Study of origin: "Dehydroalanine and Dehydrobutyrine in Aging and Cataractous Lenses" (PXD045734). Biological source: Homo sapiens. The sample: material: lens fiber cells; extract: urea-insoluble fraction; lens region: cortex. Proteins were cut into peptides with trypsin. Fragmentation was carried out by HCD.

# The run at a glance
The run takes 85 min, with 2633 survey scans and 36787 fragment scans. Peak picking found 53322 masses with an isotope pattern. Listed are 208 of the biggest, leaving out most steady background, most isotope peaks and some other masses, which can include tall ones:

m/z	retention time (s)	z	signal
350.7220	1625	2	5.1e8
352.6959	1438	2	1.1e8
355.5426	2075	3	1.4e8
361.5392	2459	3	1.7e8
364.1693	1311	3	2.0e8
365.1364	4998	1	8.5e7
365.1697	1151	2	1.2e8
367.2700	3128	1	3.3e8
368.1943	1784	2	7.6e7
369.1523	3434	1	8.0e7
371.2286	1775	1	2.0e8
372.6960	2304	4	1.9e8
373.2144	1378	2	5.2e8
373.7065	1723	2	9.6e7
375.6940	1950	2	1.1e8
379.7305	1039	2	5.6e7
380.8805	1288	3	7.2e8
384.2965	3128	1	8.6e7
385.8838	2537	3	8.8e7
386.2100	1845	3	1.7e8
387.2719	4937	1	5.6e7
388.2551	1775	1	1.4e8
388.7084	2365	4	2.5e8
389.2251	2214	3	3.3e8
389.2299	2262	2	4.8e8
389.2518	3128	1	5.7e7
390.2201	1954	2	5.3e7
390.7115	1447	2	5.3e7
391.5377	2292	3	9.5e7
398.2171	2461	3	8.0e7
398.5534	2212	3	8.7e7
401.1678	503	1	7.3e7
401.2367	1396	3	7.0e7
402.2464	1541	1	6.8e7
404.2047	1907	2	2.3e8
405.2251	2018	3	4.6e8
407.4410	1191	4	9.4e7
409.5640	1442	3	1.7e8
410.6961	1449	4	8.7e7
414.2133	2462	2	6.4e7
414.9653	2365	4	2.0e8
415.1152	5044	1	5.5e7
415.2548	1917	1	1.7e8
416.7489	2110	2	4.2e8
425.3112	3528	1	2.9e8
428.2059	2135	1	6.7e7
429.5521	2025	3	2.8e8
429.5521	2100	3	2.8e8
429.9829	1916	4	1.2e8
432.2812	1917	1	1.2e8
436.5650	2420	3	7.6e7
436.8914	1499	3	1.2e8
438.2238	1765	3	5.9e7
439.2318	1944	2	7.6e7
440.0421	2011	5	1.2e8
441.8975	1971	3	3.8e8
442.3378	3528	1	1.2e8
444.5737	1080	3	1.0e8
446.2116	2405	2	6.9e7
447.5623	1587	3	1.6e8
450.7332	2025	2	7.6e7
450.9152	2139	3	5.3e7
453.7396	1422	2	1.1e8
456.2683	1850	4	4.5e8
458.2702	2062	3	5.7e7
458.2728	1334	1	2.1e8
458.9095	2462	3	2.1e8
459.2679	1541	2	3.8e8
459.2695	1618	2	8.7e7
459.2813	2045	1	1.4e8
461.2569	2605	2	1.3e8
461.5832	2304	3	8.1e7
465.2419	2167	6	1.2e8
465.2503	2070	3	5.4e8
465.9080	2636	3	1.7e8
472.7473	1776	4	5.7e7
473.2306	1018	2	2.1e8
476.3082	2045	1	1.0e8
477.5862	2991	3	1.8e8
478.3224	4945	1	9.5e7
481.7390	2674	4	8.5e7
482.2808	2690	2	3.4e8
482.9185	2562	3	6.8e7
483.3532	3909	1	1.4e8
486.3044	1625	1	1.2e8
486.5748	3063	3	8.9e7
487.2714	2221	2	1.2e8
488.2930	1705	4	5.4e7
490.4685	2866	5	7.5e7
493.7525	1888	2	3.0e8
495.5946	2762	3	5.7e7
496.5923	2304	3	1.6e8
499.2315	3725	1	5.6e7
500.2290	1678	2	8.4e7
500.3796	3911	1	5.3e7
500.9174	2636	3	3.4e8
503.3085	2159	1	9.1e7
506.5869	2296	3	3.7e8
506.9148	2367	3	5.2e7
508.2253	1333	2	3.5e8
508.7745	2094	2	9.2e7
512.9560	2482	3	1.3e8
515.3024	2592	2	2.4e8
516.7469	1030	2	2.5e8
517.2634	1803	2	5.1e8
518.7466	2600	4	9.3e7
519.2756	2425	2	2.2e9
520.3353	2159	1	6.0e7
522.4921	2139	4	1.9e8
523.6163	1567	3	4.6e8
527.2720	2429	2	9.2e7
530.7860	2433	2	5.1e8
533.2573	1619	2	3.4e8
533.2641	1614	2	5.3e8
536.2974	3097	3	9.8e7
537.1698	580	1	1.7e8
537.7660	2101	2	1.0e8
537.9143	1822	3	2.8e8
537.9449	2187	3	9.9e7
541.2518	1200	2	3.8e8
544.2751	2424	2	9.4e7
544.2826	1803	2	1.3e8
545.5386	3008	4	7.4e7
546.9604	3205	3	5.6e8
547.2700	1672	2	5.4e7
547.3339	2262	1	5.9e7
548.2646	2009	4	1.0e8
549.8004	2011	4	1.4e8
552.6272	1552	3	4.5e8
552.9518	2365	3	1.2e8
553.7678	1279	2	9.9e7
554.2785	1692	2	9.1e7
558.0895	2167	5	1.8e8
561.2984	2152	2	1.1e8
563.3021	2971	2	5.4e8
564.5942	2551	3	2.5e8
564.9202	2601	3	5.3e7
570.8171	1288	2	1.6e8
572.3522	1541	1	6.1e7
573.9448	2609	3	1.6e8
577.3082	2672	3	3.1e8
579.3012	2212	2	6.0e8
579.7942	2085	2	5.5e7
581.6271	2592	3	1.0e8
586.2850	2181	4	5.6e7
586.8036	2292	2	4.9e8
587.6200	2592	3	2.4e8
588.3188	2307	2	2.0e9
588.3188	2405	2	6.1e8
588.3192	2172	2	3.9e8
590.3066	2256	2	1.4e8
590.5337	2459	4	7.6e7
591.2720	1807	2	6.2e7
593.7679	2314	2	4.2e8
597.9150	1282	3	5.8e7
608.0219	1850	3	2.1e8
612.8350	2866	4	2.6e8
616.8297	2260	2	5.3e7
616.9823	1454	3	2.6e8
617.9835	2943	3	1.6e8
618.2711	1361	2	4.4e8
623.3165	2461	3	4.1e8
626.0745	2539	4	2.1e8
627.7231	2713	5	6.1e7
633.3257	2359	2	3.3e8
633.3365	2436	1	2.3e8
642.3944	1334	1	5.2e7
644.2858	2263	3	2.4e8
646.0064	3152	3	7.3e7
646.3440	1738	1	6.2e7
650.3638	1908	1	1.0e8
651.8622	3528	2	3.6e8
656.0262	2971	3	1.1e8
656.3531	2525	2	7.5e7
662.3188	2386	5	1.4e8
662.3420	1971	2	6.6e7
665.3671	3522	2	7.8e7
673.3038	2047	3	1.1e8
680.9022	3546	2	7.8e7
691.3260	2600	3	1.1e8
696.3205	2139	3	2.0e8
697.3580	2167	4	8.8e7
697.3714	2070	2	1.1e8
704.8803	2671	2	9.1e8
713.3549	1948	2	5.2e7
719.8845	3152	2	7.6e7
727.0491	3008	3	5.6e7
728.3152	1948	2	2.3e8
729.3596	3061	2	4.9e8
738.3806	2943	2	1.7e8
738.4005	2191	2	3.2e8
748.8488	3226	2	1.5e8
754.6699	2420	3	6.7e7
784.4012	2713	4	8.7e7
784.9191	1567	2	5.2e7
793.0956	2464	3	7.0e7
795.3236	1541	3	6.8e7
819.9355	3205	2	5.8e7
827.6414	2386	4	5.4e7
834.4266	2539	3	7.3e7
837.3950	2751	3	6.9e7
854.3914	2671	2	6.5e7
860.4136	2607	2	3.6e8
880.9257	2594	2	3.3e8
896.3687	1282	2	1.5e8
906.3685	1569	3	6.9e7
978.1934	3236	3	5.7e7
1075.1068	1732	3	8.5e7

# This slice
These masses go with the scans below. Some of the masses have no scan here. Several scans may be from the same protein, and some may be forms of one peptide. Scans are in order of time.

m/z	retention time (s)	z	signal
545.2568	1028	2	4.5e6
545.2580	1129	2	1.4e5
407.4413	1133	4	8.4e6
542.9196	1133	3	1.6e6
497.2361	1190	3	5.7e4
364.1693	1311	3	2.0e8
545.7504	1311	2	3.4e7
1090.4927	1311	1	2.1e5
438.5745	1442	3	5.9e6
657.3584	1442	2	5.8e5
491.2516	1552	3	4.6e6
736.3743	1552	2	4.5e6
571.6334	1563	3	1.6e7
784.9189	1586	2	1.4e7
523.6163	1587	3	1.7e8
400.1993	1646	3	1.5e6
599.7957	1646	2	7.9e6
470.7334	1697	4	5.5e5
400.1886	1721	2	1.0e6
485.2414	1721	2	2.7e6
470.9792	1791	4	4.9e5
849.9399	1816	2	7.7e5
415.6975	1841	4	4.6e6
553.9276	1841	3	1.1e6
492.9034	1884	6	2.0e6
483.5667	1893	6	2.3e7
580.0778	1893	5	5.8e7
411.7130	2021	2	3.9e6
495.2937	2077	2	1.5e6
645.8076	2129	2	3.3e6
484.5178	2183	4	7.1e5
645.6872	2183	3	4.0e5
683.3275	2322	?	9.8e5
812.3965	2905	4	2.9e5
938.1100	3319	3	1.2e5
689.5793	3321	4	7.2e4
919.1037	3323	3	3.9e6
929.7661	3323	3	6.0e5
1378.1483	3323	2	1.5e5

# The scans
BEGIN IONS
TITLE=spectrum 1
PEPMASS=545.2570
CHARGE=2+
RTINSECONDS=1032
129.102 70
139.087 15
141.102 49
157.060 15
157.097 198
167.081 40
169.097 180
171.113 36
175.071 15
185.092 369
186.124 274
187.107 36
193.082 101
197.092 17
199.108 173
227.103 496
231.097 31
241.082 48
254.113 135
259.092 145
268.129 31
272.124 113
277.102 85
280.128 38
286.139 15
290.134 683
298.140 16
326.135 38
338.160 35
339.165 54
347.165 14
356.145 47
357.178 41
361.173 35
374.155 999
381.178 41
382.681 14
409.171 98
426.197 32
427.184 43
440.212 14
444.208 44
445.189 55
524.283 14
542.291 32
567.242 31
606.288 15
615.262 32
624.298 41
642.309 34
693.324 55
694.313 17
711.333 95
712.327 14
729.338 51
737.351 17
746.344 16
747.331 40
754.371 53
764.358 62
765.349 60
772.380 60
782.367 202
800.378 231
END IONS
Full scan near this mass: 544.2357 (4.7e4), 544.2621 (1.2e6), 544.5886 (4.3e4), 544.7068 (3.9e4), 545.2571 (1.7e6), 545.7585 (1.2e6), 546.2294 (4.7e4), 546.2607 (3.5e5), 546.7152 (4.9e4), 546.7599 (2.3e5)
Best match: EEK(+57.02)PTSAPSS, 75% / something else, 25%
From: Alpha-crystallin A chain (CRYAA, P02489), if the peptide is right
Peak annotations:
mz,ion
290.134,y3
800.378,b7
782.367,b7-H2O
259.092,b2
272.124,y3-H2O
193.082,y2
711.333,b6-H2O
772.380,a7
729.338,b6
241.082,b2-H2O
444.208,b3
427.184,b3-NH3
624.298,b5-H2O
357.178,int. PTSA
361.173,y4
642.309,b5
426.197,b3-H2O
231.097,a2
268.129,int. PTS-H2O
175.071,y2-H2O
286.139,int. PTS
440.212,b8-H2O^2+

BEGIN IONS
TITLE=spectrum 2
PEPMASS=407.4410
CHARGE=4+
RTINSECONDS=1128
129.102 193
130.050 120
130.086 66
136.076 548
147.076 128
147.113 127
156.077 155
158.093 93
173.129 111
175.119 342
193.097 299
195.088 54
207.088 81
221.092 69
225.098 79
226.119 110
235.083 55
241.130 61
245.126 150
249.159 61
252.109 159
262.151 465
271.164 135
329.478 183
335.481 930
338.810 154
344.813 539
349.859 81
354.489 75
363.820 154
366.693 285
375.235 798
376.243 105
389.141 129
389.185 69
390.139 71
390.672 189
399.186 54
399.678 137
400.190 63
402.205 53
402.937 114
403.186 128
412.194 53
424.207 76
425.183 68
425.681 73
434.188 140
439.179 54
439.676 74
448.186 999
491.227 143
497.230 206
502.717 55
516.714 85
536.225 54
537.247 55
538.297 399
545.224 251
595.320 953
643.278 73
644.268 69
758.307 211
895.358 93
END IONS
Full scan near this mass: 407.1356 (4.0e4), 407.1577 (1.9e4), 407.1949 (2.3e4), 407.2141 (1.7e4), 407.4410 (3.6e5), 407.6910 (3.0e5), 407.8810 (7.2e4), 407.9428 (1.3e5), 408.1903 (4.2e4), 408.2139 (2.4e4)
Best match: HNERQDDHGYISR, 99%
From: Alpha-crystallin A chain (CRYAA, P02489)
Peak annotations:
mz,ion
448.186,b7^2+
595.320,y5
375.235,y3
136.076,Imm-Y
344.813,b8^3+
262.151,y2
538.297,y4
175.119,y1
193.097,int. GY-CO
366.693,y6^2+
545.224,b9^2+
497.230,y12^3+
390.672,b6^2+
252.109,b2
363.820,b9^3+
245.126,y2-NH3
403.186,precursor-NH3^4+
402.937,precursor-H2O^4+
895.358,b7
158.093,y1-NH3
516.714,b8^2+
424.207,y7^2+
439.676,b7-NH3^2+
221.092,int. GY
235.083,b2-NH3
537.247,b4
195.088,int. HG
439.179,b7-H2O^2+
536.225,b9-H2O^2+

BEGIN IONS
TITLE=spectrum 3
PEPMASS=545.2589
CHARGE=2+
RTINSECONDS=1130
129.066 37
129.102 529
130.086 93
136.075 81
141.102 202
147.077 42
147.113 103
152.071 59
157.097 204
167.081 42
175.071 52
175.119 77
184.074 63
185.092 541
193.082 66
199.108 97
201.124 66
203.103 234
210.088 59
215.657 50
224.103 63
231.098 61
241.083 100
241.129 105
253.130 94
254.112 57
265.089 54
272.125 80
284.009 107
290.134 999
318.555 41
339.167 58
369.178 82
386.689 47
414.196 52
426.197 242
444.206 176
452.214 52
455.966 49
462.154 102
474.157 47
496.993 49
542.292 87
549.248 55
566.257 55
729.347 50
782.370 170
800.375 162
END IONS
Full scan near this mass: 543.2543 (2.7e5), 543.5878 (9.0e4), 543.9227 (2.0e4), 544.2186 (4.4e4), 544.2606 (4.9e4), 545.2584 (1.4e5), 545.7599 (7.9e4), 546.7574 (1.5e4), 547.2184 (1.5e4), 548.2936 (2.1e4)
Best match: EEK(+57.02)PTSAPSS, 60% / EE(+57.02)KPTSAPSS, 5% / something else, 35%
The doubt is over which residue is modified.
From: Alpha-crystallin A chain (CRYAA, P02489), if the peptide is right
Peak annotations, assuming the first:
mz,ion
290.134,y3
426.197,b3-H2O
444.206,b3
782.370,b7-H2O
800.375,b7
241.083,b2-H2O
272.125,y3-H2O
193.082,y2
231.098,a2
549.248,y6
175.071,y2-H2O
729.347,b6

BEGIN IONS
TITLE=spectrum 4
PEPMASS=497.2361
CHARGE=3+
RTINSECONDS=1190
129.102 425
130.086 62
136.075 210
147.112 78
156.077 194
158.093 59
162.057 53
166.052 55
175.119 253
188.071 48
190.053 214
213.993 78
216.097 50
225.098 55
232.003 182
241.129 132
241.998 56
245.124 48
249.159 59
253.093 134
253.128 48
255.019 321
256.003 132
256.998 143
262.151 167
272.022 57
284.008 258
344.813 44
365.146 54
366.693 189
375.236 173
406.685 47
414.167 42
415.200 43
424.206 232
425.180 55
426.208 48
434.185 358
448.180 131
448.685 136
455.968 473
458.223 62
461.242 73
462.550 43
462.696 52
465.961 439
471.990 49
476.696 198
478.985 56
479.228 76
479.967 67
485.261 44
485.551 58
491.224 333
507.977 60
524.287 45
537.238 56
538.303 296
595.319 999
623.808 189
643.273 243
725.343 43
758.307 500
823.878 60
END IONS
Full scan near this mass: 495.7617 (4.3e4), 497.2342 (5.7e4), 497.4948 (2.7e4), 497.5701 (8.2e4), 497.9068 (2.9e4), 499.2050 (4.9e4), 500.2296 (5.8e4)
Against scan 2, the neutral mass is about 137.05 Da lighter. Shared peaks include scan 2's y1, y2, y3, y4, y5, y6^2+ and y7^2+. Shifted by that mass, divided by the ion's charge: scan 2's b7 to 758.307 (b6 here), b9^2+ to 476.696 (b8^2+ here).
Best match: NERQDDHGYISR, 99%
From: Alpha-crystallin A chain (CRYAA, P02489)
Peak annotations:
mz,ion
595.319,y5
758.307,b6
491.224,precursor-H2O^3+
538.303,y4
175.119,y1
643.273,b5
424.206,y7^2+
136.075,Imm-Y
476.696,b8^2+
366.693,y6^2+
375.236,y3
262.151,y2
253.093,int. DH
158.093,y1-NH3
537.238,y9-NH3^2+
225.098,int. DH-CO
216.097,a2
245.124,y2-NH3
415.200,y7-H2O^2+

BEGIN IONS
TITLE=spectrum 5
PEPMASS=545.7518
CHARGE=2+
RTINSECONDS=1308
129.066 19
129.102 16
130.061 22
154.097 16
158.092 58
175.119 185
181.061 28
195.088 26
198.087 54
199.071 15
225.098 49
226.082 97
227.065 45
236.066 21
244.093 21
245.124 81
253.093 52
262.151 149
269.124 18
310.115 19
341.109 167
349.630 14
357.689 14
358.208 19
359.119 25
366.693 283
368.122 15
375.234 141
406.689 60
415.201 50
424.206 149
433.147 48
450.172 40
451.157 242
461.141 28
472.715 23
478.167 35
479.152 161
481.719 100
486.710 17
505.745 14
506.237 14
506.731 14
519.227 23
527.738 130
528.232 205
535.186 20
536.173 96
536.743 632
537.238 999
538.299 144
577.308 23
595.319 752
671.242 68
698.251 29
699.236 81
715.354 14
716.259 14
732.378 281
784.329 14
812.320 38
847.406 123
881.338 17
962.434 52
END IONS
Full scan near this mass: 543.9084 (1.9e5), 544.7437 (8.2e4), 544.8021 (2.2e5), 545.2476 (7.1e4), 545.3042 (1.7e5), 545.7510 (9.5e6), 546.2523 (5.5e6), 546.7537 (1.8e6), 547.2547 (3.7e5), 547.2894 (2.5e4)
Relative to scan 4, the neutral mass is about 399.20 Da lighter. The peaks in common include that scan's y1, y2, y3, y4, y5, y6^2+ and y7^2+. Shifted by that mass: scan 4's b6 to 359.119 (b3 here).
Best match: QDDHGYISR, 99%
From: Alpha-crystallin A chain (CRYAA, P02489)
Peak annotations:
mz,ion
537.238,precursor-NH3^2+
595.319,y5
536.743,precursor-H2O^2+
366.693,y6^2+
732.378,y6
175.119,y1
341.109,b3-H2O
479.152,b4-NH3
424.206,y7^2+
262.151,y2
538.299,y4
375.234,y3
847.406,y7
481.719,y8^2+
226.082,b2-H2O
536.173,b5-NH3
245.124,y2-NH3
699.236,b6-NH3
158.092,y1-NH3
253.093,int. DH
962.434,y8
415.201,y7-H2O^2+
225.098,int. DH-CO
227.065,b2-NH3
812.320,b7-NH3
478.167,b4-H2O
698.251,b6-H2O
195.088,int. HG
359.119,b3
472.715,y8-H2O^2+
577.308,y5-H2O
244.093,b2
535.186,b5-H2O
310.115,int. DHG
358.208,y3-NH3
368.122,int. DDH
349.630,b6-H2O^2+
715.354,y6-NH3
716.259,b6
357.689,y6-H2O^2+

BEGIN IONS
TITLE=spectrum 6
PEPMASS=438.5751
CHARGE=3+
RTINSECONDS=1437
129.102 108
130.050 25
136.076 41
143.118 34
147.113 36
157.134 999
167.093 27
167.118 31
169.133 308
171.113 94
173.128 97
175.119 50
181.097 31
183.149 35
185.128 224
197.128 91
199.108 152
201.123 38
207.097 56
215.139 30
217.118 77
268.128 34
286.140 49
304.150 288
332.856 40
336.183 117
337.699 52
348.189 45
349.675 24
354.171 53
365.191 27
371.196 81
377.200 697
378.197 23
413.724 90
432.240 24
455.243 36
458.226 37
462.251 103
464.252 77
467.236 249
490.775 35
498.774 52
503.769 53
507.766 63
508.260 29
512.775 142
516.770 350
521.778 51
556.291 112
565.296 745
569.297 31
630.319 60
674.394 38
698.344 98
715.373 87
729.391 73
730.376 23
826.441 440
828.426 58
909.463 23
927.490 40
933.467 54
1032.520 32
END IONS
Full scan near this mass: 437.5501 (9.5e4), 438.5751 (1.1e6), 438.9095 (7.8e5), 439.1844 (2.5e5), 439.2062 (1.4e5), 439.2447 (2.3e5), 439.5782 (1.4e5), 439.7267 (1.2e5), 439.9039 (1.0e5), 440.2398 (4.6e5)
Best match: AIPVSREEKPTS, 99%
From: Alpha-crystallin A chain (CRYAA, P02489)
Peak annotations:
mz,ion
157.134,a2
565.296,y10^2+
377.200,y10^3+
516.770,y9^2+
169.133,int. PV-CO
304.150,y3
467.236,y8^2+
185.128,b2
199.108,int. PT
556.291,y10-H2O^2+
698.344,int. PVSREE
171.113,int. PT-CO
197.128,int. PV
507.766,y9-H2O^2+
828.426,y7-H2O
207.097,y2
933.467,y8
286.140,y3-H2O
458.226,y8-H2O^2+
167.118,b2-H2O
181.097,int. PT-H2O
508.260,y9-NH3^2+
432.240,y4

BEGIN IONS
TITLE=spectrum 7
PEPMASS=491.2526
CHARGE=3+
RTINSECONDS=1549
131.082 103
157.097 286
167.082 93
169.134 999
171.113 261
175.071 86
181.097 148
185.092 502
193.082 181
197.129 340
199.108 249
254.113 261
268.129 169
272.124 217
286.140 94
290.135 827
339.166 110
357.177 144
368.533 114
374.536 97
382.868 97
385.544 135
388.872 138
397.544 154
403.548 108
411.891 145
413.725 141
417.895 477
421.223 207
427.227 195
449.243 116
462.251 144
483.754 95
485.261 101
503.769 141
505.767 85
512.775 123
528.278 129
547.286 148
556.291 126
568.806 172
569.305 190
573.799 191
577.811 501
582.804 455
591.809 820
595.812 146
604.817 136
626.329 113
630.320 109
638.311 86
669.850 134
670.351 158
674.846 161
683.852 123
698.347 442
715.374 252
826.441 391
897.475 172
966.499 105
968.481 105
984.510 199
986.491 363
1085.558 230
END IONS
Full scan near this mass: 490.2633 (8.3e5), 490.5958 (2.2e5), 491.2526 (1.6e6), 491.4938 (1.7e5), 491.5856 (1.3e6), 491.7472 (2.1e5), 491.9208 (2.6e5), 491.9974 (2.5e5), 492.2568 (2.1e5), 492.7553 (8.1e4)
Best match: PVSREEKPTSAPSS, 99%
From: Alpha-crystallin A chain (CRYAA, P02489)
Peak annotations:
mz,ion
169.134,a2
290.135,y3
591.809,b11^2+
185.092,int. PS
582.804,b11-H2O^2+
698.347,b6
826.441,b7
197.129,b2
157.097,int. PS-CO
171.113,int. PT-CO
199.108,int. PT
272.124,y3-H2O
569.305,b5
193.082,y2
268.129,int. PTS-H2O
674.846,b13-H2O^2+
670.351,a6
181.097,int. PT-H2O
547.286,b10-H2O^2+
357.177,int. PTSA
462.251,b8^2+
503.769,b9-H2O^2+
413.725,b7^2+
556.291,b10^2+
512.775,b9^2+
683.852,b13^2+
286.140,int. PTS
167.082,int. PS-H2O
638.311,y12^2+
175.071,y2-H2O

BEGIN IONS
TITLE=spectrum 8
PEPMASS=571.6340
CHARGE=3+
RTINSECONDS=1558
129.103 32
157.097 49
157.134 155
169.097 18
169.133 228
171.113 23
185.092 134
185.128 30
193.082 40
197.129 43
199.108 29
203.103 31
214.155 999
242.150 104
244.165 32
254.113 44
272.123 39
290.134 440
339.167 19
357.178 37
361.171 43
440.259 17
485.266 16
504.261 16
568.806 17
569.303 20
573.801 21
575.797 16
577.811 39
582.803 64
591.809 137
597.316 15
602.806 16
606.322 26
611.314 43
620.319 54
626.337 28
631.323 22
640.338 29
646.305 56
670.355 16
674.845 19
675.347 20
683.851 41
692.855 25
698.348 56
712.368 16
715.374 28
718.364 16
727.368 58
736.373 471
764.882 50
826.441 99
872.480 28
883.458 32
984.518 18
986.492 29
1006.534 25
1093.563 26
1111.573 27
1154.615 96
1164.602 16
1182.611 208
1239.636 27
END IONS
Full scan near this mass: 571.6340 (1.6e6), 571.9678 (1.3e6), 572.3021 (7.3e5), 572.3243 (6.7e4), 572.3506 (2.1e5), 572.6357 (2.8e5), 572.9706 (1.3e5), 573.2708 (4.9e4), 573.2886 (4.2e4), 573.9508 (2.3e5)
Best match: (+57.02)-AIPVSREEKPTSAPSS, 35% / something else, 65%
From: Alpha-crystallin A chain (CRYAA, P02489), if the peptide is right
Peak annotations:
mz,ion
214.155,a2
736.373,y14^2+
290.134,y3
169.133,int. PV-CO
185.092,int. PS
242.150,b2
727.368,y14-H2O^2+
698.348,int. PVSREE
646.305,y7
157.097,int. PS-CO
197.129,int. PV
361.171,y4
193.082,y2
272.123,y3-H2O
357.178,int. PTSA
199.108,int. PT
171.113,int. PT-CO
569.303,int. PVSRE
169.097,int. AP
440.259,int. PVSR

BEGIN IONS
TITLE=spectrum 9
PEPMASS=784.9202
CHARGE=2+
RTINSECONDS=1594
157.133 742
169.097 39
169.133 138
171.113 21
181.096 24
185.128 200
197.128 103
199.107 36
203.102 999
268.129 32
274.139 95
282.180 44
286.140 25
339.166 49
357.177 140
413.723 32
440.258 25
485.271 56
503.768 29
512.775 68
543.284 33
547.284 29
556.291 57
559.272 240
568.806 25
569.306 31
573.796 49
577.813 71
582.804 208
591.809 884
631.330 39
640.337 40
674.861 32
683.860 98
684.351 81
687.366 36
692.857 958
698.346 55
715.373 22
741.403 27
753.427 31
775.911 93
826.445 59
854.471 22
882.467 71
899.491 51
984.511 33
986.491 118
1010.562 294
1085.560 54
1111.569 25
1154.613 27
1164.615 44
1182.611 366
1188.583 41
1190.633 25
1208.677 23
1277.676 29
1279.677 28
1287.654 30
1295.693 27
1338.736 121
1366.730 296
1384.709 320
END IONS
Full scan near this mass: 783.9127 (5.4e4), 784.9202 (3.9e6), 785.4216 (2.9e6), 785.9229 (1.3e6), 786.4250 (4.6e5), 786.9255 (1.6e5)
Against scan 6, the neutral mass is about 255.12 Da heavier. Shared peaks include scan 6's b2. Shifted by that mass, divided by the ion's charge: scan 6's y3 to 559.272 (y6 here), y4 to 687.366 (y7 here), y8 to 1188.583 (y11 here), y10^2+ to 692.857 (y13^2+ here).
Best match: AIPVSREEKPTSAPS, 99%
From: Alpha-crystallin A chain (CRYAA, P02489)
Peak annotations:
mz,ion
203.102,y2
692.857,y13^2+
157.133,a2
1384.709,y13
1366.730,b13
1010.562,b9
559.272,y6
185.128,b2
357.177,int. PTSA
169.133,int. PV-CO
1338.736,a13
197.128,int. PV
274.139,y3
775.911,precursor-H2O^2+
882.467,b8
698.346,int. PVSREE
282.180,b3
1188.583,y11
169.097,int. AP
687.366,y7
199.107,int. PT
543.284,int. REEK
268.129,int. PTS-H2O
674.861,b13-H2O^2+
753.427,b7
569.306,int. PVSRE
1287.654,y12
1277.676,b12-H2O
1295.693,b12
286.140,int. PTS
440.258,int. PVSR
181.096,int. PT-H2O
854.471,a8
171.113,int. PT-CO

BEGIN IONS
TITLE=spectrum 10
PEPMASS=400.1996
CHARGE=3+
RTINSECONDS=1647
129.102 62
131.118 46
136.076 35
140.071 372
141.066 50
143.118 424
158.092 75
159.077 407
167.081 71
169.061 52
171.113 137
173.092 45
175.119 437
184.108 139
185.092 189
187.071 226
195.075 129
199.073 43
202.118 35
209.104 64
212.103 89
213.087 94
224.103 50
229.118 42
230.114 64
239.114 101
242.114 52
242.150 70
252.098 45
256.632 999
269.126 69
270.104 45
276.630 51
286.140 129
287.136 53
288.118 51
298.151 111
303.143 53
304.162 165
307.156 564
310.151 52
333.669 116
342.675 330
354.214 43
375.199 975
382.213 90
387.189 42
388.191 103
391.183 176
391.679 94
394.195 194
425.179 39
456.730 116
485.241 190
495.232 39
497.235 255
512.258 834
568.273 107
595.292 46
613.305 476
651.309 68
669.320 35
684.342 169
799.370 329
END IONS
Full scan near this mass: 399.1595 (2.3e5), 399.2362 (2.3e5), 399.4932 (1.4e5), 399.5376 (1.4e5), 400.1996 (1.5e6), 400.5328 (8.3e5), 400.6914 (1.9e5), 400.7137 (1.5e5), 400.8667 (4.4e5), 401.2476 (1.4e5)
Best match: QTGLDATHAER, 99%
From: Alpha-crystallin A chain (CRYAA, P02489)
Peak annotations:
mz,ion
256.632,y4^2+
375.199,y3
512.258,y4
307.156,y5^2+
613.305,y5
175.119,y1
143.118,int. GL-CO
159.077,int. TG
342.675,y6^2+
799.370,y7
497.235,b5-H2O
187.071,int. DA
394.195,precursor-H2O^3+
485.241,y9^2+
391.183,y7-H2O^2+
684.342,y6
304.162,y2
171.113,int. GL
286.140,int. GLD
333.669,y6-H2O^2+
456.730,y8^2+
298.151,y5-H2O^2+
568.273,b6-H2O
239.114,int. TH
391.679,y7-NH3^2+
213.087,b2-NH3
212.103,b2-H2O
158.092,y1-NH3
269.126,b3-H2O
230.114,b2
209.104,int. HA
287.136,b3
310.151,int. ATH
288.118,int. DAT
141.066,int. TG-H2O
595.292,y5-H2O
173.092,int. AT
387.189,int. TGLD
229.118,int. LD
495.232,y4-NH3
425.179,int. DATH
202.118,a2
669.320,b7-H2O

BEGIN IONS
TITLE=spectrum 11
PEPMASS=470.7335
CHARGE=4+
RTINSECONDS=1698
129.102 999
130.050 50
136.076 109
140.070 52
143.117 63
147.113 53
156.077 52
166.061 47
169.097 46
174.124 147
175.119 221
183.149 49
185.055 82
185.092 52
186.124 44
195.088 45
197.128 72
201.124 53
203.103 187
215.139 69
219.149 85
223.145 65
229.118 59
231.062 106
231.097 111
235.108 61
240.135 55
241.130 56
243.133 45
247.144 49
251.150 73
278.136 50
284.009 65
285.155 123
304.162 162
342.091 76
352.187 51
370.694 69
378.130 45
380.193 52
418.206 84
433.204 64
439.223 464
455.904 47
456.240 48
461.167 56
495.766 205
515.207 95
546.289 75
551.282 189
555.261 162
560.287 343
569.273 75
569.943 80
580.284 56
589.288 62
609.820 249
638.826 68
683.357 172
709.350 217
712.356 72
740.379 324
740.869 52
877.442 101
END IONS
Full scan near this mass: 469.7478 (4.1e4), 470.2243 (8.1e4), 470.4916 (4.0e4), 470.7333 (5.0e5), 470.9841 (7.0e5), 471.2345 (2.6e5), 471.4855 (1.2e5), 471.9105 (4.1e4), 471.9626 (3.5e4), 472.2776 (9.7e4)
Best match: (+57.02)-VQDDFVEIHGKHNER, 70% / something else, 30%
From: Alpha-crystallin A chain (CRYAA, P02489), if the peptide is right
Peak annotations:
mz,ion
129.102,a1
439.223,y7^2+
560.287,y9^2+
740.379,y6
609.820,y10^2+
175.119,y1
495.766,y8^2+
551.282,y9-H2O^2+
683.357,y5
304.162,y2
555.261,y4
285.155,b2
231.062,int. DD
877.442,y7
515.207,b4
219.149,int. FV-CO
418.206,y3
569.273,b14^3+
251.150,int. IH
370.694,y6^2+
215.139,int. EI-CO
229.118,int. VE
201.124,int. VE-CO
740.869,y12^2+
380.193,int. EIH
278.136,y4^2+
247.144,int. FV
456.240,y11^3+ M+1
455.904,y11^3+
378.130,int. DDF
195.088,int. HG
243.133,int. EI
186.124,int. GK

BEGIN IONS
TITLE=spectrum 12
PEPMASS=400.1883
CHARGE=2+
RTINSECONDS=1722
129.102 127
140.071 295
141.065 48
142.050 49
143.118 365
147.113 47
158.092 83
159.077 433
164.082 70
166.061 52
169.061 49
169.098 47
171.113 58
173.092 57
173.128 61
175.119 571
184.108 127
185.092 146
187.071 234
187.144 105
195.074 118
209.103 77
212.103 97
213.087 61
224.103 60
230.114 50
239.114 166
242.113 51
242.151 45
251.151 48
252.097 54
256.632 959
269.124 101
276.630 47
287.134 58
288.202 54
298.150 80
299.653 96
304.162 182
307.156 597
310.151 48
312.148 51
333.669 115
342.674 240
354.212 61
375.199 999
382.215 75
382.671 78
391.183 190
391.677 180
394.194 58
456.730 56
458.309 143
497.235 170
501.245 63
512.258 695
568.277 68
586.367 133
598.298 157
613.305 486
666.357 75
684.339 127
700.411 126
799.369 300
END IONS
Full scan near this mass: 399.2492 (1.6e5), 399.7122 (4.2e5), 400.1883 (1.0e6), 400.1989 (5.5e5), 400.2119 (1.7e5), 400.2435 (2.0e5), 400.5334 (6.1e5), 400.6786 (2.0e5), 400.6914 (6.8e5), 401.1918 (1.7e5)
Relative to scan 10, this peptide measures about 399.21 Da lighter. Shared peaks include that scan's y2, y3, y4, y4^2+, y5, y5^2+, y6 and y6^2+.
Best match: DATHAER, 99%
From: Alpha-crystallin A chain (CRYAA, P02489)
Peak annotations:
mz,ion
375.199,y3
256.632,y4^2+
512.258,y4
307.156,y5^2+
175.119,y1
613.305,y5
159.077,a2
799.369,precursor
342.674,y6^2+
187.071,b2
391.183,precursor-H2O^2+
304.162,y2
391.677,precursor-NH3^2+
239.114,int. TH
684.339,y6
333.669,y6-H2O^2+
158.092,y1-NH3
298.150,y5-H2O^2+
209.103,int. HA
287.134,y2-NH3
173.092,int. AT
169.061,b2-H2O
310.151,int. ATH

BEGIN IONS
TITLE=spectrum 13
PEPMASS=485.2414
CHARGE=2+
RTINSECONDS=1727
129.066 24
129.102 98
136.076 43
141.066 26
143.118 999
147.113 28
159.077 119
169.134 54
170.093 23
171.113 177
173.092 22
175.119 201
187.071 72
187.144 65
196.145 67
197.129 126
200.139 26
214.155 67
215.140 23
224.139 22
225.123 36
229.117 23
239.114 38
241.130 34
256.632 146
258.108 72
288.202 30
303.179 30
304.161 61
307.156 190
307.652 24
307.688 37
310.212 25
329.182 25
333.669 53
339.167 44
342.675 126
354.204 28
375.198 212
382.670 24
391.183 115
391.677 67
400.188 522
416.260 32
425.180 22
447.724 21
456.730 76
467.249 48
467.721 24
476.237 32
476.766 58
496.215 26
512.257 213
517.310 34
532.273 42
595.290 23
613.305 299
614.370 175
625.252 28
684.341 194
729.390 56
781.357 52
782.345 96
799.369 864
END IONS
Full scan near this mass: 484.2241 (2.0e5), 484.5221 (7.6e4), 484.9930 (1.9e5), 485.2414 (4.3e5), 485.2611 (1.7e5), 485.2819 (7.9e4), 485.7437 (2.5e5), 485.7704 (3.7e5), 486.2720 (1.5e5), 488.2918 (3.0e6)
Compared with scan 12, this peptide measures about 170.11 Da heavier. The two peak together, so the shorter may have broken off the longer in the ion source. The peaks in common include that scan's y2, y3, y4, y4^2+, y5, y5^2+, y6 and y6^2+.
Best match: GLDATHAER, 99%
From: Alpha-crystallin A chain (CRYAA, P02489)
Peak annotations:
mz,ion
143.118,a2
799.369,y7
400.188,y7^2+
613.305,y5
512.257,y4
375.198,y3
175.119,y1
684.341,y6
307.156,y5^2+
171.113,b2
256.632,y4^2+
342.675,y6^2+
159.077,int. DA-CO
391.183,y7-H2O^2+
782.345,y7-NH3
456.730,y8^2+
187.071,int. DA
391.677,y7-NH3^2+
304.161,y2
781.357,y7-H2O
339.167,b4-H2O
239.114,int. TH
476.237,precursor-H2O^2+
229.117,int. LD
173.092,int. AT
425.180,int. DATH
447.724,y8-H2O^2+

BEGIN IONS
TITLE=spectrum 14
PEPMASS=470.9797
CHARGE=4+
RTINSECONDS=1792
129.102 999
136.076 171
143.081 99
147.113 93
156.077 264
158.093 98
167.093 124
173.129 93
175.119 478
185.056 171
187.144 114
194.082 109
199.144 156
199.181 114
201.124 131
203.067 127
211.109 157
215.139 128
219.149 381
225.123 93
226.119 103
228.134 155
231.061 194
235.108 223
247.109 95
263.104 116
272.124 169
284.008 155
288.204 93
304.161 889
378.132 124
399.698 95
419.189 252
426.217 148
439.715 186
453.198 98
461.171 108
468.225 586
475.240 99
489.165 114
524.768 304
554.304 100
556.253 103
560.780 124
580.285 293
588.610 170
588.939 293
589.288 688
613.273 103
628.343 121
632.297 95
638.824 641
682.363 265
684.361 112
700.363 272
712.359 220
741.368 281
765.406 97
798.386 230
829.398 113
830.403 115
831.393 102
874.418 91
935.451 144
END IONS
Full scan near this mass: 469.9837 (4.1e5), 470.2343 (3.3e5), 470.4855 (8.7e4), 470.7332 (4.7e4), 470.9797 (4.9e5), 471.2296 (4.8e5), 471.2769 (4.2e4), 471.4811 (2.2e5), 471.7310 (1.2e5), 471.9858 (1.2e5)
Best match: VQDDFVEIHGK(+58.01)HNER, 45% / something else, 55%
From: Alpha-crystallin A chain (CRYAA, P02489), if the peptide is right
Peak annotations:
mz,ion
304.161,y2
589.288,y9^2+
638.824,y10^2+
468.225,y7^2+
175.119,y1
524.768,y8^2+
580.285,y9-H2O^2+
741.368,y5
798.386,y6
235.108,int. DF-CO
712.359,y11^2+
231.061,int. DD
211.109,b2-NH3
228.134,b2
426.217,y10^3+
935.451,y7
203.067,int. DD-CO
378.132,int. DDF
263.104,int. DF
475.240,y11^3+
158.093,y1-NH3
399.698,y6^2+

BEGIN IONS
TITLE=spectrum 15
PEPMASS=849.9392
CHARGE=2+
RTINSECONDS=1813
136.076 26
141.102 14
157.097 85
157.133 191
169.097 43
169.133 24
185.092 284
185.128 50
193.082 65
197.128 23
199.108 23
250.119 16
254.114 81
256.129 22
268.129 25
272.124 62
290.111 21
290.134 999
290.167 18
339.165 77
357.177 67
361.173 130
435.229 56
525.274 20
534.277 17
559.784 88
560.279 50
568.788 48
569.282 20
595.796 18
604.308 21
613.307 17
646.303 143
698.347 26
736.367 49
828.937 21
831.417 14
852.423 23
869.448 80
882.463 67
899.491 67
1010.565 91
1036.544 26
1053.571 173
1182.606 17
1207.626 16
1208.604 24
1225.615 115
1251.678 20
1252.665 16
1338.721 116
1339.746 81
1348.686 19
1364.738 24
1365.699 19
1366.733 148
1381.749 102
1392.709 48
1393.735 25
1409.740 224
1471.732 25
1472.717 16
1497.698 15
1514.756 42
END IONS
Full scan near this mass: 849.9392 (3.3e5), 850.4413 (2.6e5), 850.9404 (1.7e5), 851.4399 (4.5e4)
Best match: AIPVSREEK(+43.01)PTSAPSS, 40% / something else, 60%
From: Alpha-crystallin A chain (CRYAA, P02489), if the peptide is right
Peak annotations:
mz,ion
290.134,y3
185.092,int. PS
1409.740,b13
157.133,a2
1053.571,b9
646.303,y7
361.173,y4
1338.721,b12
1381.749,a13
157.097,int. PS-CO
882.463,b8
357.177,int. PTSA
193.082,y2
272.124,y3-H2O
185.128,b2
1392.709,b13-NH3
169.097,int. AP
1514.756,y14
698.347,int. PVSREE
1036.544,b9-NH3
169.133,int. PV-CO
197.128,int. PV
199.108,int. PT
256.129,int. SAP
1251.678,b11
1497.698,y14-NH3
141.102,int. AP-CO

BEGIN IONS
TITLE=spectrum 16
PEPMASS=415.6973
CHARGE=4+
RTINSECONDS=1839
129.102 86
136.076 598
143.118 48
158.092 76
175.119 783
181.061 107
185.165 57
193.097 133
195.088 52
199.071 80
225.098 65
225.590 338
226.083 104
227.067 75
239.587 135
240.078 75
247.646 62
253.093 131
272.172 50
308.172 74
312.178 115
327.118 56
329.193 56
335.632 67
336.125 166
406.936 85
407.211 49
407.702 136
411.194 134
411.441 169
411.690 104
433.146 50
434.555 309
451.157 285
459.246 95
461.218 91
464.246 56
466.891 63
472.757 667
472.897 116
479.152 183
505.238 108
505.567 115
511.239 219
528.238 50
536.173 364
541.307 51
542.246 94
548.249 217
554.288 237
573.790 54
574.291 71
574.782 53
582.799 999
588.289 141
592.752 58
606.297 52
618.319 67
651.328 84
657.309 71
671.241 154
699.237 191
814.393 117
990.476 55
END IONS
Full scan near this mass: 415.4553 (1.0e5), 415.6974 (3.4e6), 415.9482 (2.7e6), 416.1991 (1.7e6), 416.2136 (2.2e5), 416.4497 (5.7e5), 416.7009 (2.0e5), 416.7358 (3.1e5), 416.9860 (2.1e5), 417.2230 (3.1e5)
Best match: QDDHGYISREFHR, 99%
From: Alpha-crystallin A chain (CRYAA, P02489)
Peak annotations:
mz,ion
582.799,y9^2+
175.119,y1
472.757,y7^2+
136.076,Imm-Y
536.173,b5-NH3
434.555,y10^3+
554.288,y8^2+
511.239,y12^3+
699.237,b6-NH3
479.152,b4-NH3
411.441,precursor-NH3^4+
588.289,y4
407.702,y6-NH3^2+
239.587,b4-H2O^2+
411.194,precursor-H2O^4+
253.093,int. DH
814.393,y6-NH3
472.897,y11^3+
312.178,y2
226.083,b2-H2O
411.690,precursor-NH3^4+ M+1
459.246,y3
651.328,y10^2+
158.092,y1-NH3
240.078,b4-NH3^2+
227.067,b2-NH3
574.291,y9-NH3^2+
225.098,int. DH-CO
592.752,b10-NH3^2+
464.246,y7-NH3^2+
573.790,y9-H2O^2+
195.088,int. HG
407.211,y6-H2O^2+

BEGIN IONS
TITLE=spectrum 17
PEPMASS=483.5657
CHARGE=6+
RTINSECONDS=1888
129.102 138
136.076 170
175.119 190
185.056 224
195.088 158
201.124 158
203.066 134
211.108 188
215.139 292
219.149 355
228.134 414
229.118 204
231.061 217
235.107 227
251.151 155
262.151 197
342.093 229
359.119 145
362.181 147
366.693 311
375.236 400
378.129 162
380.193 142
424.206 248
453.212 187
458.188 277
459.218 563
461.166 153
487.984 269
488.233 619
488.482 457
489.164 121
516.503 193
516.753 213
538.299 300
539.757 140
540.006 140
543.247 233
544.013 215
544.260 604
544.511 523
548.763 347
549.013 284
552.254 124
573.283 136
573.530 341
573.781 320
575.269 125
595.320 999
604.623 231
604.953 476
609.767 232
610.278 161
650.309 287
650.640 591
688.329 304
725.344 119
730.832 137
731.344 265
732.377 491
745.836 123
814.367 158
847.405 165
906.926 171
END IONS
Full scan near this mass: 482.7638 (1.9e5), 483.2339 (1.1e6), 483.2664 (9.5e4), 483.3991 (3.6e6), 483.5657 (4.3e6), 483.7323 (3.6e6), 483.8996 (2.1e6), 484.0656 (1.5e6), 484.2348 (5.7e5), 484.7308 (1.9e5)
Best match: VQDDFVEIHGKHNERQ(+0.98)DDHGYISR via the M+1 peak, 90%
From: Alpha-crystallin A chain (CRYAA, P02489)
Peak annotations:
mz,ion
595.320,y5
650.640,y16^3+
732.377,y6
604.953,y15^3+
228.134,b2
375.236,y3
366.693,y6^2+
688.329,y17^3+
538.299,y4
458.188,b4
731.344,y18^3+
424.206,y7^2+
543.247,y13^3+
262.151,y2
175.119,y1
211.108,b2-NH3
906.926,y15^2+
136.076,Imm-Y
847.405,y7
378.129,int. DDF
814.367,y13^2+
362.181,int. EIH-H2O
359.119,int. QDD
380.193,int. EIH
745.836,y12^2+

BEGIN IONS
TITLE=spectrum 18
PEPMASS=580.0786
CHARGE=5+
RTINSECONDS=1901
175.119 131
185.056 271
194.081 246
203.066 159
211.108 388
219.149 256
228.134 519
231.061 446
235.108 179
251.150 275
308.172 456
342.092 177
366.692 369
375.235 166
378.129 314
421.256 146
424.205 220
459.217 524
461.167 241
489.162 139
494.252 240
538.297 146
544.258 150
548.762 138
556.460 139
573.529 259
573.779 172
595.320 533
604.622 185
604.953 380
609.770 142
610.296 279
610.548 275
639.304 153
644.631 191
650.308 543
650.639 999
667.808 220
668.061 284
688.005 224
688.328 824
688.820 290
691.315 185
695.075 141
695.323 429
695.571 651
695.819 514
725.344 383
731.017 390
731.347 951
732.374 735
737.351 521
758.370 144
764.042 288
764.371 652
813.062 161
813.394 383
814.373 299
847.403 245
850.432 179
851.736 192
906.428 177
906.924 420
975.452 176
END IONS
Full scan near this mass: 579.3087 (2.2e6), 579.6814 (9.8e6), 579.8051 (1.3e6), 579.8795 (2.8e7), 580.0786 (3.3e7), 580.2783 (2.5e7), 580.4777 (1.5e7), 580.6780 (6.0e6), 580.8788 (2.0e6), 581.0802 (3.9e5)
Best match: VQDDFVEIHGKHN(+0.98)ERQDDHGYISR via the M+1 peak, 90%
From: Alpha-crystallin A chain (CRYAA, P02489)
Peak annotations:
mz,ion
650.639,y16^3+
731.347,y18^3+
688.328,y11^2+
732.374,y6
764.371,y19^3+
595.320,y5
459.217,y11^3+
228.134,b2
308.172,int. IHG
231.061,int. DD
906.924,y15^2+
211.108,b2-NH3
813.394,y20^3+
604.953,y15^3+
366.692,y6^2+
378.129,int. DDF
814.373,y13^2+
251.150,int. IH
847.403,y7
424.205,y7^2+
851.736,y21^3+
975.452,y16^2+
375.235,y3
203.066,int. DD-CO
538.297,y4
175.119,y1

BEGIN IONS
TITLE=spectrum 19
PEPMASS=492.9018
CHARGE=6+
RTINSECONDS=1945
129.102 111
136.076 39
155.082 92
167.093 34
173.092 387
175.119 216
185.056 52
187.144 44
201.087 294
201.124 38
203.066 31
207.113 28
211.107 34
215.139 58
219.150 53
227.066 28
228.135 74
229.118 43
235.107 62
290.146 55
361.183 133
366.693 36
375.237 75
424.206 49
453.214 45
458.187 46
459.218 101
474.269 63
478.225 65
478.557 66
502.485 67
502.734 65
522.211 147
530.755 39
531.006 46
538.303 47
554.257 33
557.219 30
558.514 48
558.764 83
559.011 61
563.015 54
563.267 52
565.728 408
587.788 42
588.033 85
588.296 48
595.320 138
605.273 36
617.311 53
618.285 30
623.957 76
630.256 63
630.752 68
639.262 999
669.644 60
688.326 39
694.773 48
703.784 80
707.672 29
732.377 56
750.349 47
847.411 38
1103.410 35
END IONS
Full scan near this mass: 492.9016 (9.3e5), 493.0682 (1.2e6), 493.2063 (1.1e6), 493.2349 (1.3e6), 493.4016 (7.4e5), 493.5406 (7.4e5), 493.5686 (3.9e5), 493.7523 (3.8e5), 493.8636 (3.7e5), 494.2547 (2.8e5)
Relative to scan 2, the neutral mass is about 1325.63 Da heavier. Shared peaks include that scan's y1, y3, y4, y5, y6^2+ and y7^2+.
Best match: VQDDFVEIHGK(+58.01)HNERQDDHGYISR, 60% / something else, 40%
From: Alpha-crystallin A chain (CRYAA, P02489), if the peptide is right
Peak annotations:
mz,ion
175.119,y1
595.320,y5
459.218,y11^3+
623.957,y15^3+
375.237,y3
228.135,b2
669.644,y16^3+
732.377,y6
424.206,y7^2+
538.303,y4
750.349,y18^3+
458.187,b4
688.326,y11^2+
136.076,Imm-Y
847.411,y7
366.693,y6^2+
211.107,b2-NH3

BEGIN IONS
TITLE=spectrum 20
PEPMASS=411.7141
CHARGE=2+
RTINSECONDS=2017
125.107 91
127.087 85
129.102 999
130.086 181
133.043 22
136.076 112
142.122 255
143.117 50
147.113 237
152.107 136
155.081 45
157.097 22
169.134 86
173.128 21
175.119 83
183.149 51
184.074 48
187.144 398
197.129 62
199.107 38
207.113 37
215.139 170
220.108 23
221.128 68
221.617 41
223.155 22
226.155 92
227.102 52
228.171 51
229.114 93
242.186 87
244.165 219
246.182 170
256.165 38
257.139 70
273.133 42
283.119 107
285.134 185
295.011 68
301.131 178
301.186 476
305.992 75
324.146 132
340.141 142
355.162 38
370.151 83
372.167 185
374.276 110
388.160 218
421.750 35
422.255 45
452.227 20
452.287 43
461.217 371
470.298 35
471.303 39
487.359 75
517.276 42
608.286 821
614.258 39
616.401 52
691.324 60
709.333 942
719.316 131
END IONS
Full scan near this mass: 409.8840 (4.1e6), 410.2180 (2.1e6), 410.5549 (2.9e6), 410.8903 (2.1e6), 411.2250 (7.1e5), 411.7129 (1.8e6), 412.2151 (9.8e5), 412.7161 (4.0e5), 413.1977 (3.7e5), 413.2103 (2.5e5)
Best match: LTFC(+57.02)GPK, 99%
From: Alpha-crystallin A chain (CRYAA, P02489)
Peak annotations:
mz,ion
129.102,y1-H2O
709.333,y6
608.286,y5
301.186,y3
187.144,a2
461.217,y4
147.113,y1
244.165,y2
130.086,y1-NH3
215.139,b2
226.155,y2-H2O
127.087,int. GP-CO
197.129,b2-H2O
691.324,y6-H2O
155.081,int. GP
133.043,Imm-C(cam)

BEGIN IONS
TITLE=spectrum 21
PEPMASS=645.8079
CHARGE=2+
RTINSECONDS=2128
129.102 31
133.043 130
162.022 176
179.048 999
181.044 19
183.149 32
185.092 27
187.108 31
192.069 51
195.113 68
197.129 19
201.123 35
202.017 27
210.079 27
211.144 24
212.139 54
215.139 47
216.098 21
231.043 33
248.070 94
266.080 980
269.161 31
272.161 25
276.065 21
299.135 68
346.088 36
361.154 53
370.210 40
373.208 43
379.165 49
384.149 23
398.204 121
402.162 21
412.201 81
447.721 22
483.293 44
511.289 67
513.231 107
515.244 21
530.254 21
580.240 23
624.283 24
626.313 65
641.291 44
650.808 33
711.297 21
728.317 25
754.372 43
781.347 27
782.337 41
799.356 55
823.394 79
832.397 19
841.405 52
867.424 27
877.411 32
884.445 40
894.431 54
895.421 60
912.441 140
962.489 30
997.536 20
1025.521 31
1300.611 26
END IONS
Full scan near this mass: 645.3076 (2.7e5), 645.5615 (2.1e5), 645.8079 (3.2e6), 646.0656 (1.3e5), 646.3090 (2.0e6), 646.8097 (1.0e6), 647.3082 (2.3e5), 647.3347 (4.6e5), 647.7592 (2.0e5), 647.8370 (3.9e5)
Best match: LPSNVDQSALSC(+57.02), 99%
From: Alpha-crystallin A chain (CRYAA, P02489)
Peak annotations:
mz,ion
179.048,y1
266.080,y2
912.441,b9
133.043,Imm-C(cam)
398.204,int. PSNV
513.231,int. PSNVD
248.070,y2-H2O
823.394,b8-H2O
299.135,int. PSN
511.289,b5
626.313,b6
895.421,b9-NH3
894.431,b9-H2O
361.154,y3-H2O
841.405,b8
379.165,y3
641.291,int. PSNVDQ
483.293,a5
754.372,b7
884.445,a9
201.123,int. LS
183.149,a2
1025.521,b10
185.092,int. PS
272.161,int. SAL
211.144,b2
216.098,int. QS
402.162,int. DQSA
997.536,a10

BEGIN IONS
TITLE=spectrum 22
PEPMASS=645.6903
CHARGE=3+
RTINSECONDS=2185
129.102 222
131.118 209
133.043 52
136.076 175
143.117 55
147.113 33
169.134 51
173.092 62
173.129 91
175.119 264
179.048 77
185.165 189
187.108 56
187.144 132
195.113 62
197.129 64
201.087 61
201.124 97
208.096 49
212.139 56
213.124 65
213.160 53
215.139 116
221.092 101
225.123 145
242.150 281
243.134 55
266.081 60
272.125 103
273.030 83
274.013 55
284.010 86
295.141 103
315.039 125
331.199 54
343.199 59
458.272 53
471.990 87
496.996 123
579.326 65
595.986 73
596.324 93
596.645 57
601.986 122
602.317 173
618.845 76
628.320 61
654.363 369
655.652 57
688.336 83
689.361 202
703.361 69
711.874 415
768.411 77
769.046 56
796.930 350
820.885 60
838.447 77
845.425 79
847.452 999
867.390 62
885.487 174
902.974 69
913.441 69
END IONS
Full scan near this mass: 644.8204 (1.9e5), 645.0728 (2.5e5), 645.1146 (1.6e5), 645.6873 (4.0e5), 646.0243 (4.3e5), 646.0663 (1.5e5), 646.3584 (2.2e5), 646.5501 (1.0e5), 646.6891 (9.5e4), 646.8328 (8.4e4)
Best match: IQTGLDATHAERAIPVSR, 90%
From: Alpha-crystallin A chain (CRYAA, P02489)
Peak annotations:
mz,ion
847.452,y16^2+
711.874,y13^2+
654.363,y12^2+
796.930,y15^2+
242.150,b2
175.119,y1
225.123,b2-NH3
838.447,y16-H2O^2+
768.411,y14^2+
618.845,y11^2+
902.974,y17-NH3^2+
703.361,y13-NH3^2+
197.129,int. PV
173.092,int. AT
201.087,int. AE
343.199,b3
187.108,int. VS
458.272,y4
169.134,int. PV-CO

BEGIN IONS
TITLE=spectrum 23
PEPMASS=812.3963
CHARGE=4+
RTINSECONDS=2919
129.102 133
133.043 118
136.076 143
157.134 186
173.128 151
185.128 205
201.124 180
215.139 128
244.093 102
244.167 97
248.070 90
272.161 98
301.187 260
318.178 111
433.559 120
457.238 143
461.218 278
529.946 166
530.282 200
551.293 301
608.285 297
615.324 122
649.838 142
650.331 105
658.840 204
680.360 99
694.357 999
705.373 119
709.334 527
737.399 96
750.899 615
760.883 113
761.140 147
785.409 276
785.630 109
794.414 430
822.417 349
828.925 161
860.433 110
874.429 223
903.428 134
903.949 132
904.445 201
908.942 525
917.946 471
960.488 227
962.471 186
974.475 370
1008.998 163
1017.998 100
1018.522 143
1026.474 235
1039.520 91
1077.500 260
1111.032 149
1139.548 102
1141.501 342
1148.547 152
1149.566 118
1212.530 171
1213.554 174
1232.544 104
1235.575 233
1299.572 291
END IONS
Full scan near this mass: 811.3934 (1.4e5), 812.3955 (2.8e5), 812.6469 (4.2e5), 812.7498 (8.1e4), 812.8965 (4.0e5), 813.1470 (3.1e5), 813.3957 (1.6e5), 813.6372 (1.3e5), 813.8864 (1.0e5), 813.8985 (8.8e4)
Compared with scan 20, this peptide measures about 2424.14 Da heavier. The peaks in common include scan 20's y2, y3, y4, y5 and y6.
Best match: RYRLPSNVDQSALSC(+57.02)SLSADGM(+15.99)LTFC(+57.02)GPK, 99%
From: Alpha-crystallin A chain (CRYAA, P02489)
Peak annotations:
mz,ion
694.357,b12^2+
750.899,b13^2+
709.334,y6
908.942,b16-H2O^2+
917.946,b16^2+
794.414,b14^2+
822.417,y7
1141.501,y10
551.293,b9^2+
608.285,y5
1299.572,y12
461.218,y4
785.409,b14-H2O^2+
1077.500,y10-CH4SO
301.187,y3
1026.474,y9
1235.575,y12-CH4SO
874.429,b15^2+
185.128,int. AL
658.840,b11^2+
530.282,b14^3+ M+1
962.471,y9-CH4SO
157.134,int. AL-CO
201.124,int. LS
1212.530,y11
529.946,b14^3+
1008.998,b18-H2O^2+
1148.547,y11-CH4SO
173.128,int. LS-CO
1111.032,b20^2+
136.076,Imm-Y
649.838,b11-H2O^2+
129.102,y1-H2O
215.139,int. LT
615.324,b10^2+
133.043,Imm-C(cam)
650.331,b11-NH3^2+
244.093,int. DQ
1139.548,b21^2+
1017.998,b18^2+
272.161,int. SAL
244.167,y2
248.070,int. SC(+57.02)

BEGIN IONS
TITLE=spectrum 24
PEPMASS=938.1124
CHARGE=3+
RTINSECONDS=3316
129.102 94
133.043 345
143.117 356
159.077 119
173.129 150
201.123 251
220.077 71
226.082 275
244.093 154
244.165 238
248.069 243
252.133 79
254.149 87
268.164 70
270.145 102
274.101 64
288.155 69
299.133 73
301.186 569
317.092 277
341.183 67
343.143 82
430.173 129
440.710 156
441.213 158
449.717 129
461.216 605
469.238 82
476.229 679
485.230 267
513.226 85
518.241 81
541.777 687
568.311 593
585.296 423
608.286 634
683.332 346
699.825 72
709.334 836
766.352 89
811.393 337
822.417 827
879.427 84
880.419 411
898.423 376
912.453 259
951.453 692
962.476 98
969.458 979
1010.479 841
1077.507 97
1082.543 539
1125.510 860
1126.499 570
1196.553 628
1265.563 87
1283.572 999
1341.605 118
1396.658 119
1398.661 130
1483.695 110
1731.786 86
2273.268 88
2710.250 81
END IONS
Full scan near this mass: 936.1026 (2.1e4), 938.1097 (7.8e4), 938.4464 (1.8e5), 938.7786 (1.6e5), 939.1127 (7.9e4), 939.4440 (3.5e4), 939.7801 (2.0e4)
Against scan 20, the neutral mass is about 1989.90 Da heavier. The peaks in common include scan 20's y2, y3, y4, y5 and y6.
Best match: (+57.02)-LPSNVDQSALSC(+57.02)SLSADGMLTFC(+57.02)GPK, 55% / something else, 45%
From: Alpha-crystallin A chain (CRYAA, P02489), if the peptide is right
Peak annotations:
mz,ion
1283.572,y12
969.458,b9
1125.510,y10
1010.479,y9
709.334,y6
822.417,y7
951.453,b9-H2O
608.286,y5
1196.553,y11
461.216,y4
568.311,b5
301.186,y3
1082.543,b10
880.419,b8-H2O
898.423,b8
143.117,a1
683.332,b6
133.043,Imm-C(cam)
811.393,b7
201.123,int. LS
248.069,int. SC(+57.02)
244.165,y2
244.093,int. DQ
173.129,int. LS-CO
159.077,int. SA
1396.658,y13
1483.695,y14
270.145,int. SLS-H2O
129.102,y1-H2O
1265.563,y12-H2O
513.226,int. PSNVD
469.238,b4
299.133,int. PSN
220.077,int. SC(+57.02)-CO
268.164,b2
288.155,int. SLS
274.101,int. SAD

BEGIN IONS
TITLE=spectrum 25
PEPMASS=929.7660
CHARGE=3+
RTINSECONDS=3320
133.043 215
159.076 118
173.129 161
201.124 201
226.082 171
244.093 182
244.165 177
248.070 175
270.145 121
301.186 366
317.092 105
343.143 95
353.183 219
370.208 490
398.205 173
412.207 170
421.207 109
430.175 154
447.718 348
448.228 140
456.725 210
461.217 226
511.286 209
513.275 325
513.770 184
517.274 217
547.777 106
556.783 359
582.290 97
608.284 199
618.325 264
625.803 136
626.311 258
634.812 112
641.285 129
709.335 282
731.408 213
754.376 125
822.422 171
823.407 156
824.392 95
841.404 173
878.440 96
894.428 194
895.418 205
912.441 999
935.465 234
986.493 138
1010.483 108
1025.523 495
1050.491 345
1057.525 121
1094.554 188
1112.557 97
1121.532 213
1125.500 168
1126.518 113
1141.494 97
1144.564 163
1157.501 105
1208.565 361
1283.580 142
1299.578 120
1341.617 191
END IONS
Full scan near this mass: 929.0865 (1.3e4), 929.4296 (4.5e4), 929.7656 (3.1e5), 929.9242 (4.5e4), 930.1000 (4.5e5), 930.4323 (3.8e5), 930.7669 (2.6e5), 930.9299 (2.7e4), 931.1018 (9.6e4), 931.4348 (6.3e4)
Best match: unknown

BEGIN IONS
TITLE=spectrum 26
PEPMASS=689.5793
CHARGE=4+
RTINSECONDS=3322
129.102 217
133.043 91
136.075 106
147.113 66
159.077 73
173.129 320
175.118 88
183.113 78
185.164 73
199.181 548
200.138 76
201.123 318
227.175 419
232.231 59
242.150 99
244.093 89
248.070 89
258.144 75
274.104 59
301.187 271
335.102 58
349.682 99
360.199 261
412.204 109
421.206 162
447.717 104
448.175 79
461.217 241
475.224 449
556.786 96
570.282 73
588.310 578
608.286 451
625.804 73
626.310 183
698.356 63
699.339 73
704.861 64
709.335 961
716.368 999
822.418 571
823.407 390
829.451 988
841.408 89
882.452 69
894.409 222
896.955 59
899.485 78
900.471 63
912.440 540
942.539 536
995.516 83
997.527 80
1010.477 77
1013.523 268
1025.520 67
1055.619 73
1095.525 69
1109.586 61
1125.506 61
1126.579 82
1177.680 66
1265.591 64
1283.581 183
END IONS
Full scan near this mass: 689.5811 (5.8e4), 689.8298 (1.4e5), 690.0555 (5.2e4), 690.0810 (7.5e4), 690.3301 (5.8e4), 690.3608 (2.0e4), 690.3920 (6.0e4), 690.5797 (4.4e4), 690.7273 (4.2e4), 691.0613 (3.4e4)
Relative to scan 21, the neutral mass is about 1464.69 Da heavier. Shared peaks include scan 21's b6, b8, b9 and b10.
Best match: LPSNVDQSALSC(+57.02)SLSADGMLTFC(+57.02)GPK, 95%
From: Alpha-crystallin A chain (CRYAA, P02489)
Peak annotations:
mz,ion
709.335,y6
822.418,y7
912.440,b9
608.286,y5
301.187,y3
461.217,y4
129.102,y1-H2O
626.310,b6
1283.581,y12
133.043,Imm-C(cam)
244.093,int. ADG
841.408,b8
997.527,a10
1010.477,y9
1095.525,b11-NH3
1025.520,b10
147.113,y1
1125.506,y10
274.104,int. SAD
335.102,int. SC(+57.02)S
Likely interfering peptide: ILTATVDNANILLQIDNAR (3+), giving y1 175.118, b2 227.175, y3 360.199, y4 475.224, y5 588.310, y6 716.368, y7 829.451, b9 899.485, y8 942.539, b10 1013.523, y9 1055.619

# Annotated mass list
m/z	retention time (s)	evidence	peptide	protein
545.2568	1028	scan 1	EEK(+57.02)PTSAPSS (uncertain)	CRYAA, if the peptide is right
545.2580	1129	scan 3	EEK(+57.02)PTSAPSS (uncertain)	CRYAA, if the peptide is right
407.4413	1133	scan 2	HNERQDDHGYISR	CRYAA
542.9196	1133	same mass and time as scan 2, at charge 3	HNERQDDHGYISR	CRYAA
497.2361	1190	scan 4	NERQDDHGYISR	CRYAA
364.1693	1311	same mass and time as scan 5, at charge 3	QDDHGYISR	CRYAA
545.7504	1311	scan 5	QDDHGYISR	CRYAA
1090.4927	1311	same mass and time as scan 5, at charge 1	QDDHGYISR	CRYAA
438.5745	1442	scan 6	AIPVSREEKPTS	CRYAA
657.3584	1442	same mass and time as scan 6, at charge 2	AIPVSREEKPTS	CRYAA
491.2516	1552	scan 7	PVSREEKPTSAPSS	CRYAA
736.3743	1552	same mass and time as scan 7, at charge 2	PVSREEKPTSAPSS	CRYAA
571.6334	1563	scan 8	(+57.02)-AIPVSREEKPTSAPSS (only a guess)	CRYAA, if the peptide is right
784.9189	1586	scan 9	AIPVSREEKPTSAPS	CRYAA
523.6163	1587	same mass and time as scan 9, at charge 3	AIPVSREEKPTSAPS	CRYAA
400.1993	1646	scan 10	QTGLDATHAER	CRYAA
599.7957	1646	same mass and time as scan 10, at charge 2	QTGLDATHAER	CRYAA
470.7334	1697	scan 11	(+57.02)-VQDDFVEIHGKHNER (uncertain)	CRYAA, if the peptide is right
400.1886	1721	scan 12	DATHAER	CRYAA
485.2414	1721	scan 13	GLDATHAER	CRYAA
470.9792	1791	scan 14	VQDDFVEIHGK(+58.01)HNER (only a guess)	CRYAA, if the peptide is right
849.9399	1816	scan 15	AIPVSREEK(+43.01)PTSAPSS (only a guess)	CRYAA, if the peptide is right
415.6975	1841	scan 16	QDDHGYISREFHR	CRYAA
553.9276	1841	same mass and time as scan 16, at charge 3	QDDHGYISREFHR	CRYAA
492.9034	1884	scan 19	VQDDFVEIHGK(+58.01)HNERQDDHGYISR (uncertain)	CRYAA, if the peptide is right
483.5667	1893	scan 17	VQDDFVEIHGKHNERQ(+0.98)DDHGYISR via the M+1 peak	CRYAA
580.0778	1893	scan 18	VQDDFVEIHGKHN(+0.98)ERQDDHGYISR via the M+1 peak	CRYAA
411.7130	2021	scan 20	LTFC(+57.02)GPK	CRYAA
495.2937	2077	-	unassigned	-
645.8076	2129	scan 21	LPSNVDQSALSC(+57.02)	CRYAA
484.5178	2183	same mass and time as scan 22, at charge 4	IQTGLDATHAERAIPVSR	CRYAA
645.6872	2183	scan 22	IQTGLDATHAERAIPVSR	CRYAA
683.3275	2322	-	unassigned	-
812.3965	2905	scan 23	RYRLPSNVDQSALSC(+57.02)SLSADGM(+15.99)LTFC(+57.02)GPK	CRYAA
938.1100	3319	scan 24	(+57.02)-LPSNVDQSALSC(+57.02)SLSADGMLTFC(+57.02)GPK (uncertain)	CRYAA, if the peptide is right
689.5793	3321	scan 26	LPSNVDQSALSC(+57.02)SLSADGMLTFC(+57.02)GPK	CRYAA
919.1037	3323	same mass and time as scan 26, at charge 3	LPSNVDQSALSC(+57.02)SLSADGMLTFC(+57.02)GPK	CRYAA
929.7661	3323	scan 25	unassigned	-
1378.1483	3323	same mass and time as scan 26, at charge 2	LPSNVDQSALSC(+57.02)SLSADGMLTFC(+57.02)GPK	CRYAA

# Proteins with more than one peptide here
- Scans 2, 4, 5, 6, 7, 9, 10, 12, 13, 16, 17, 18, 20, 21, 22, 23 and 26: 16 peptides of Alpha-crystallin A chain (CRYAA, P02489). These scans cover residues 89-173 of its 173 residues. Scans 1, 3, 8, 11, 14, 15, 19 and 24 may belong here too.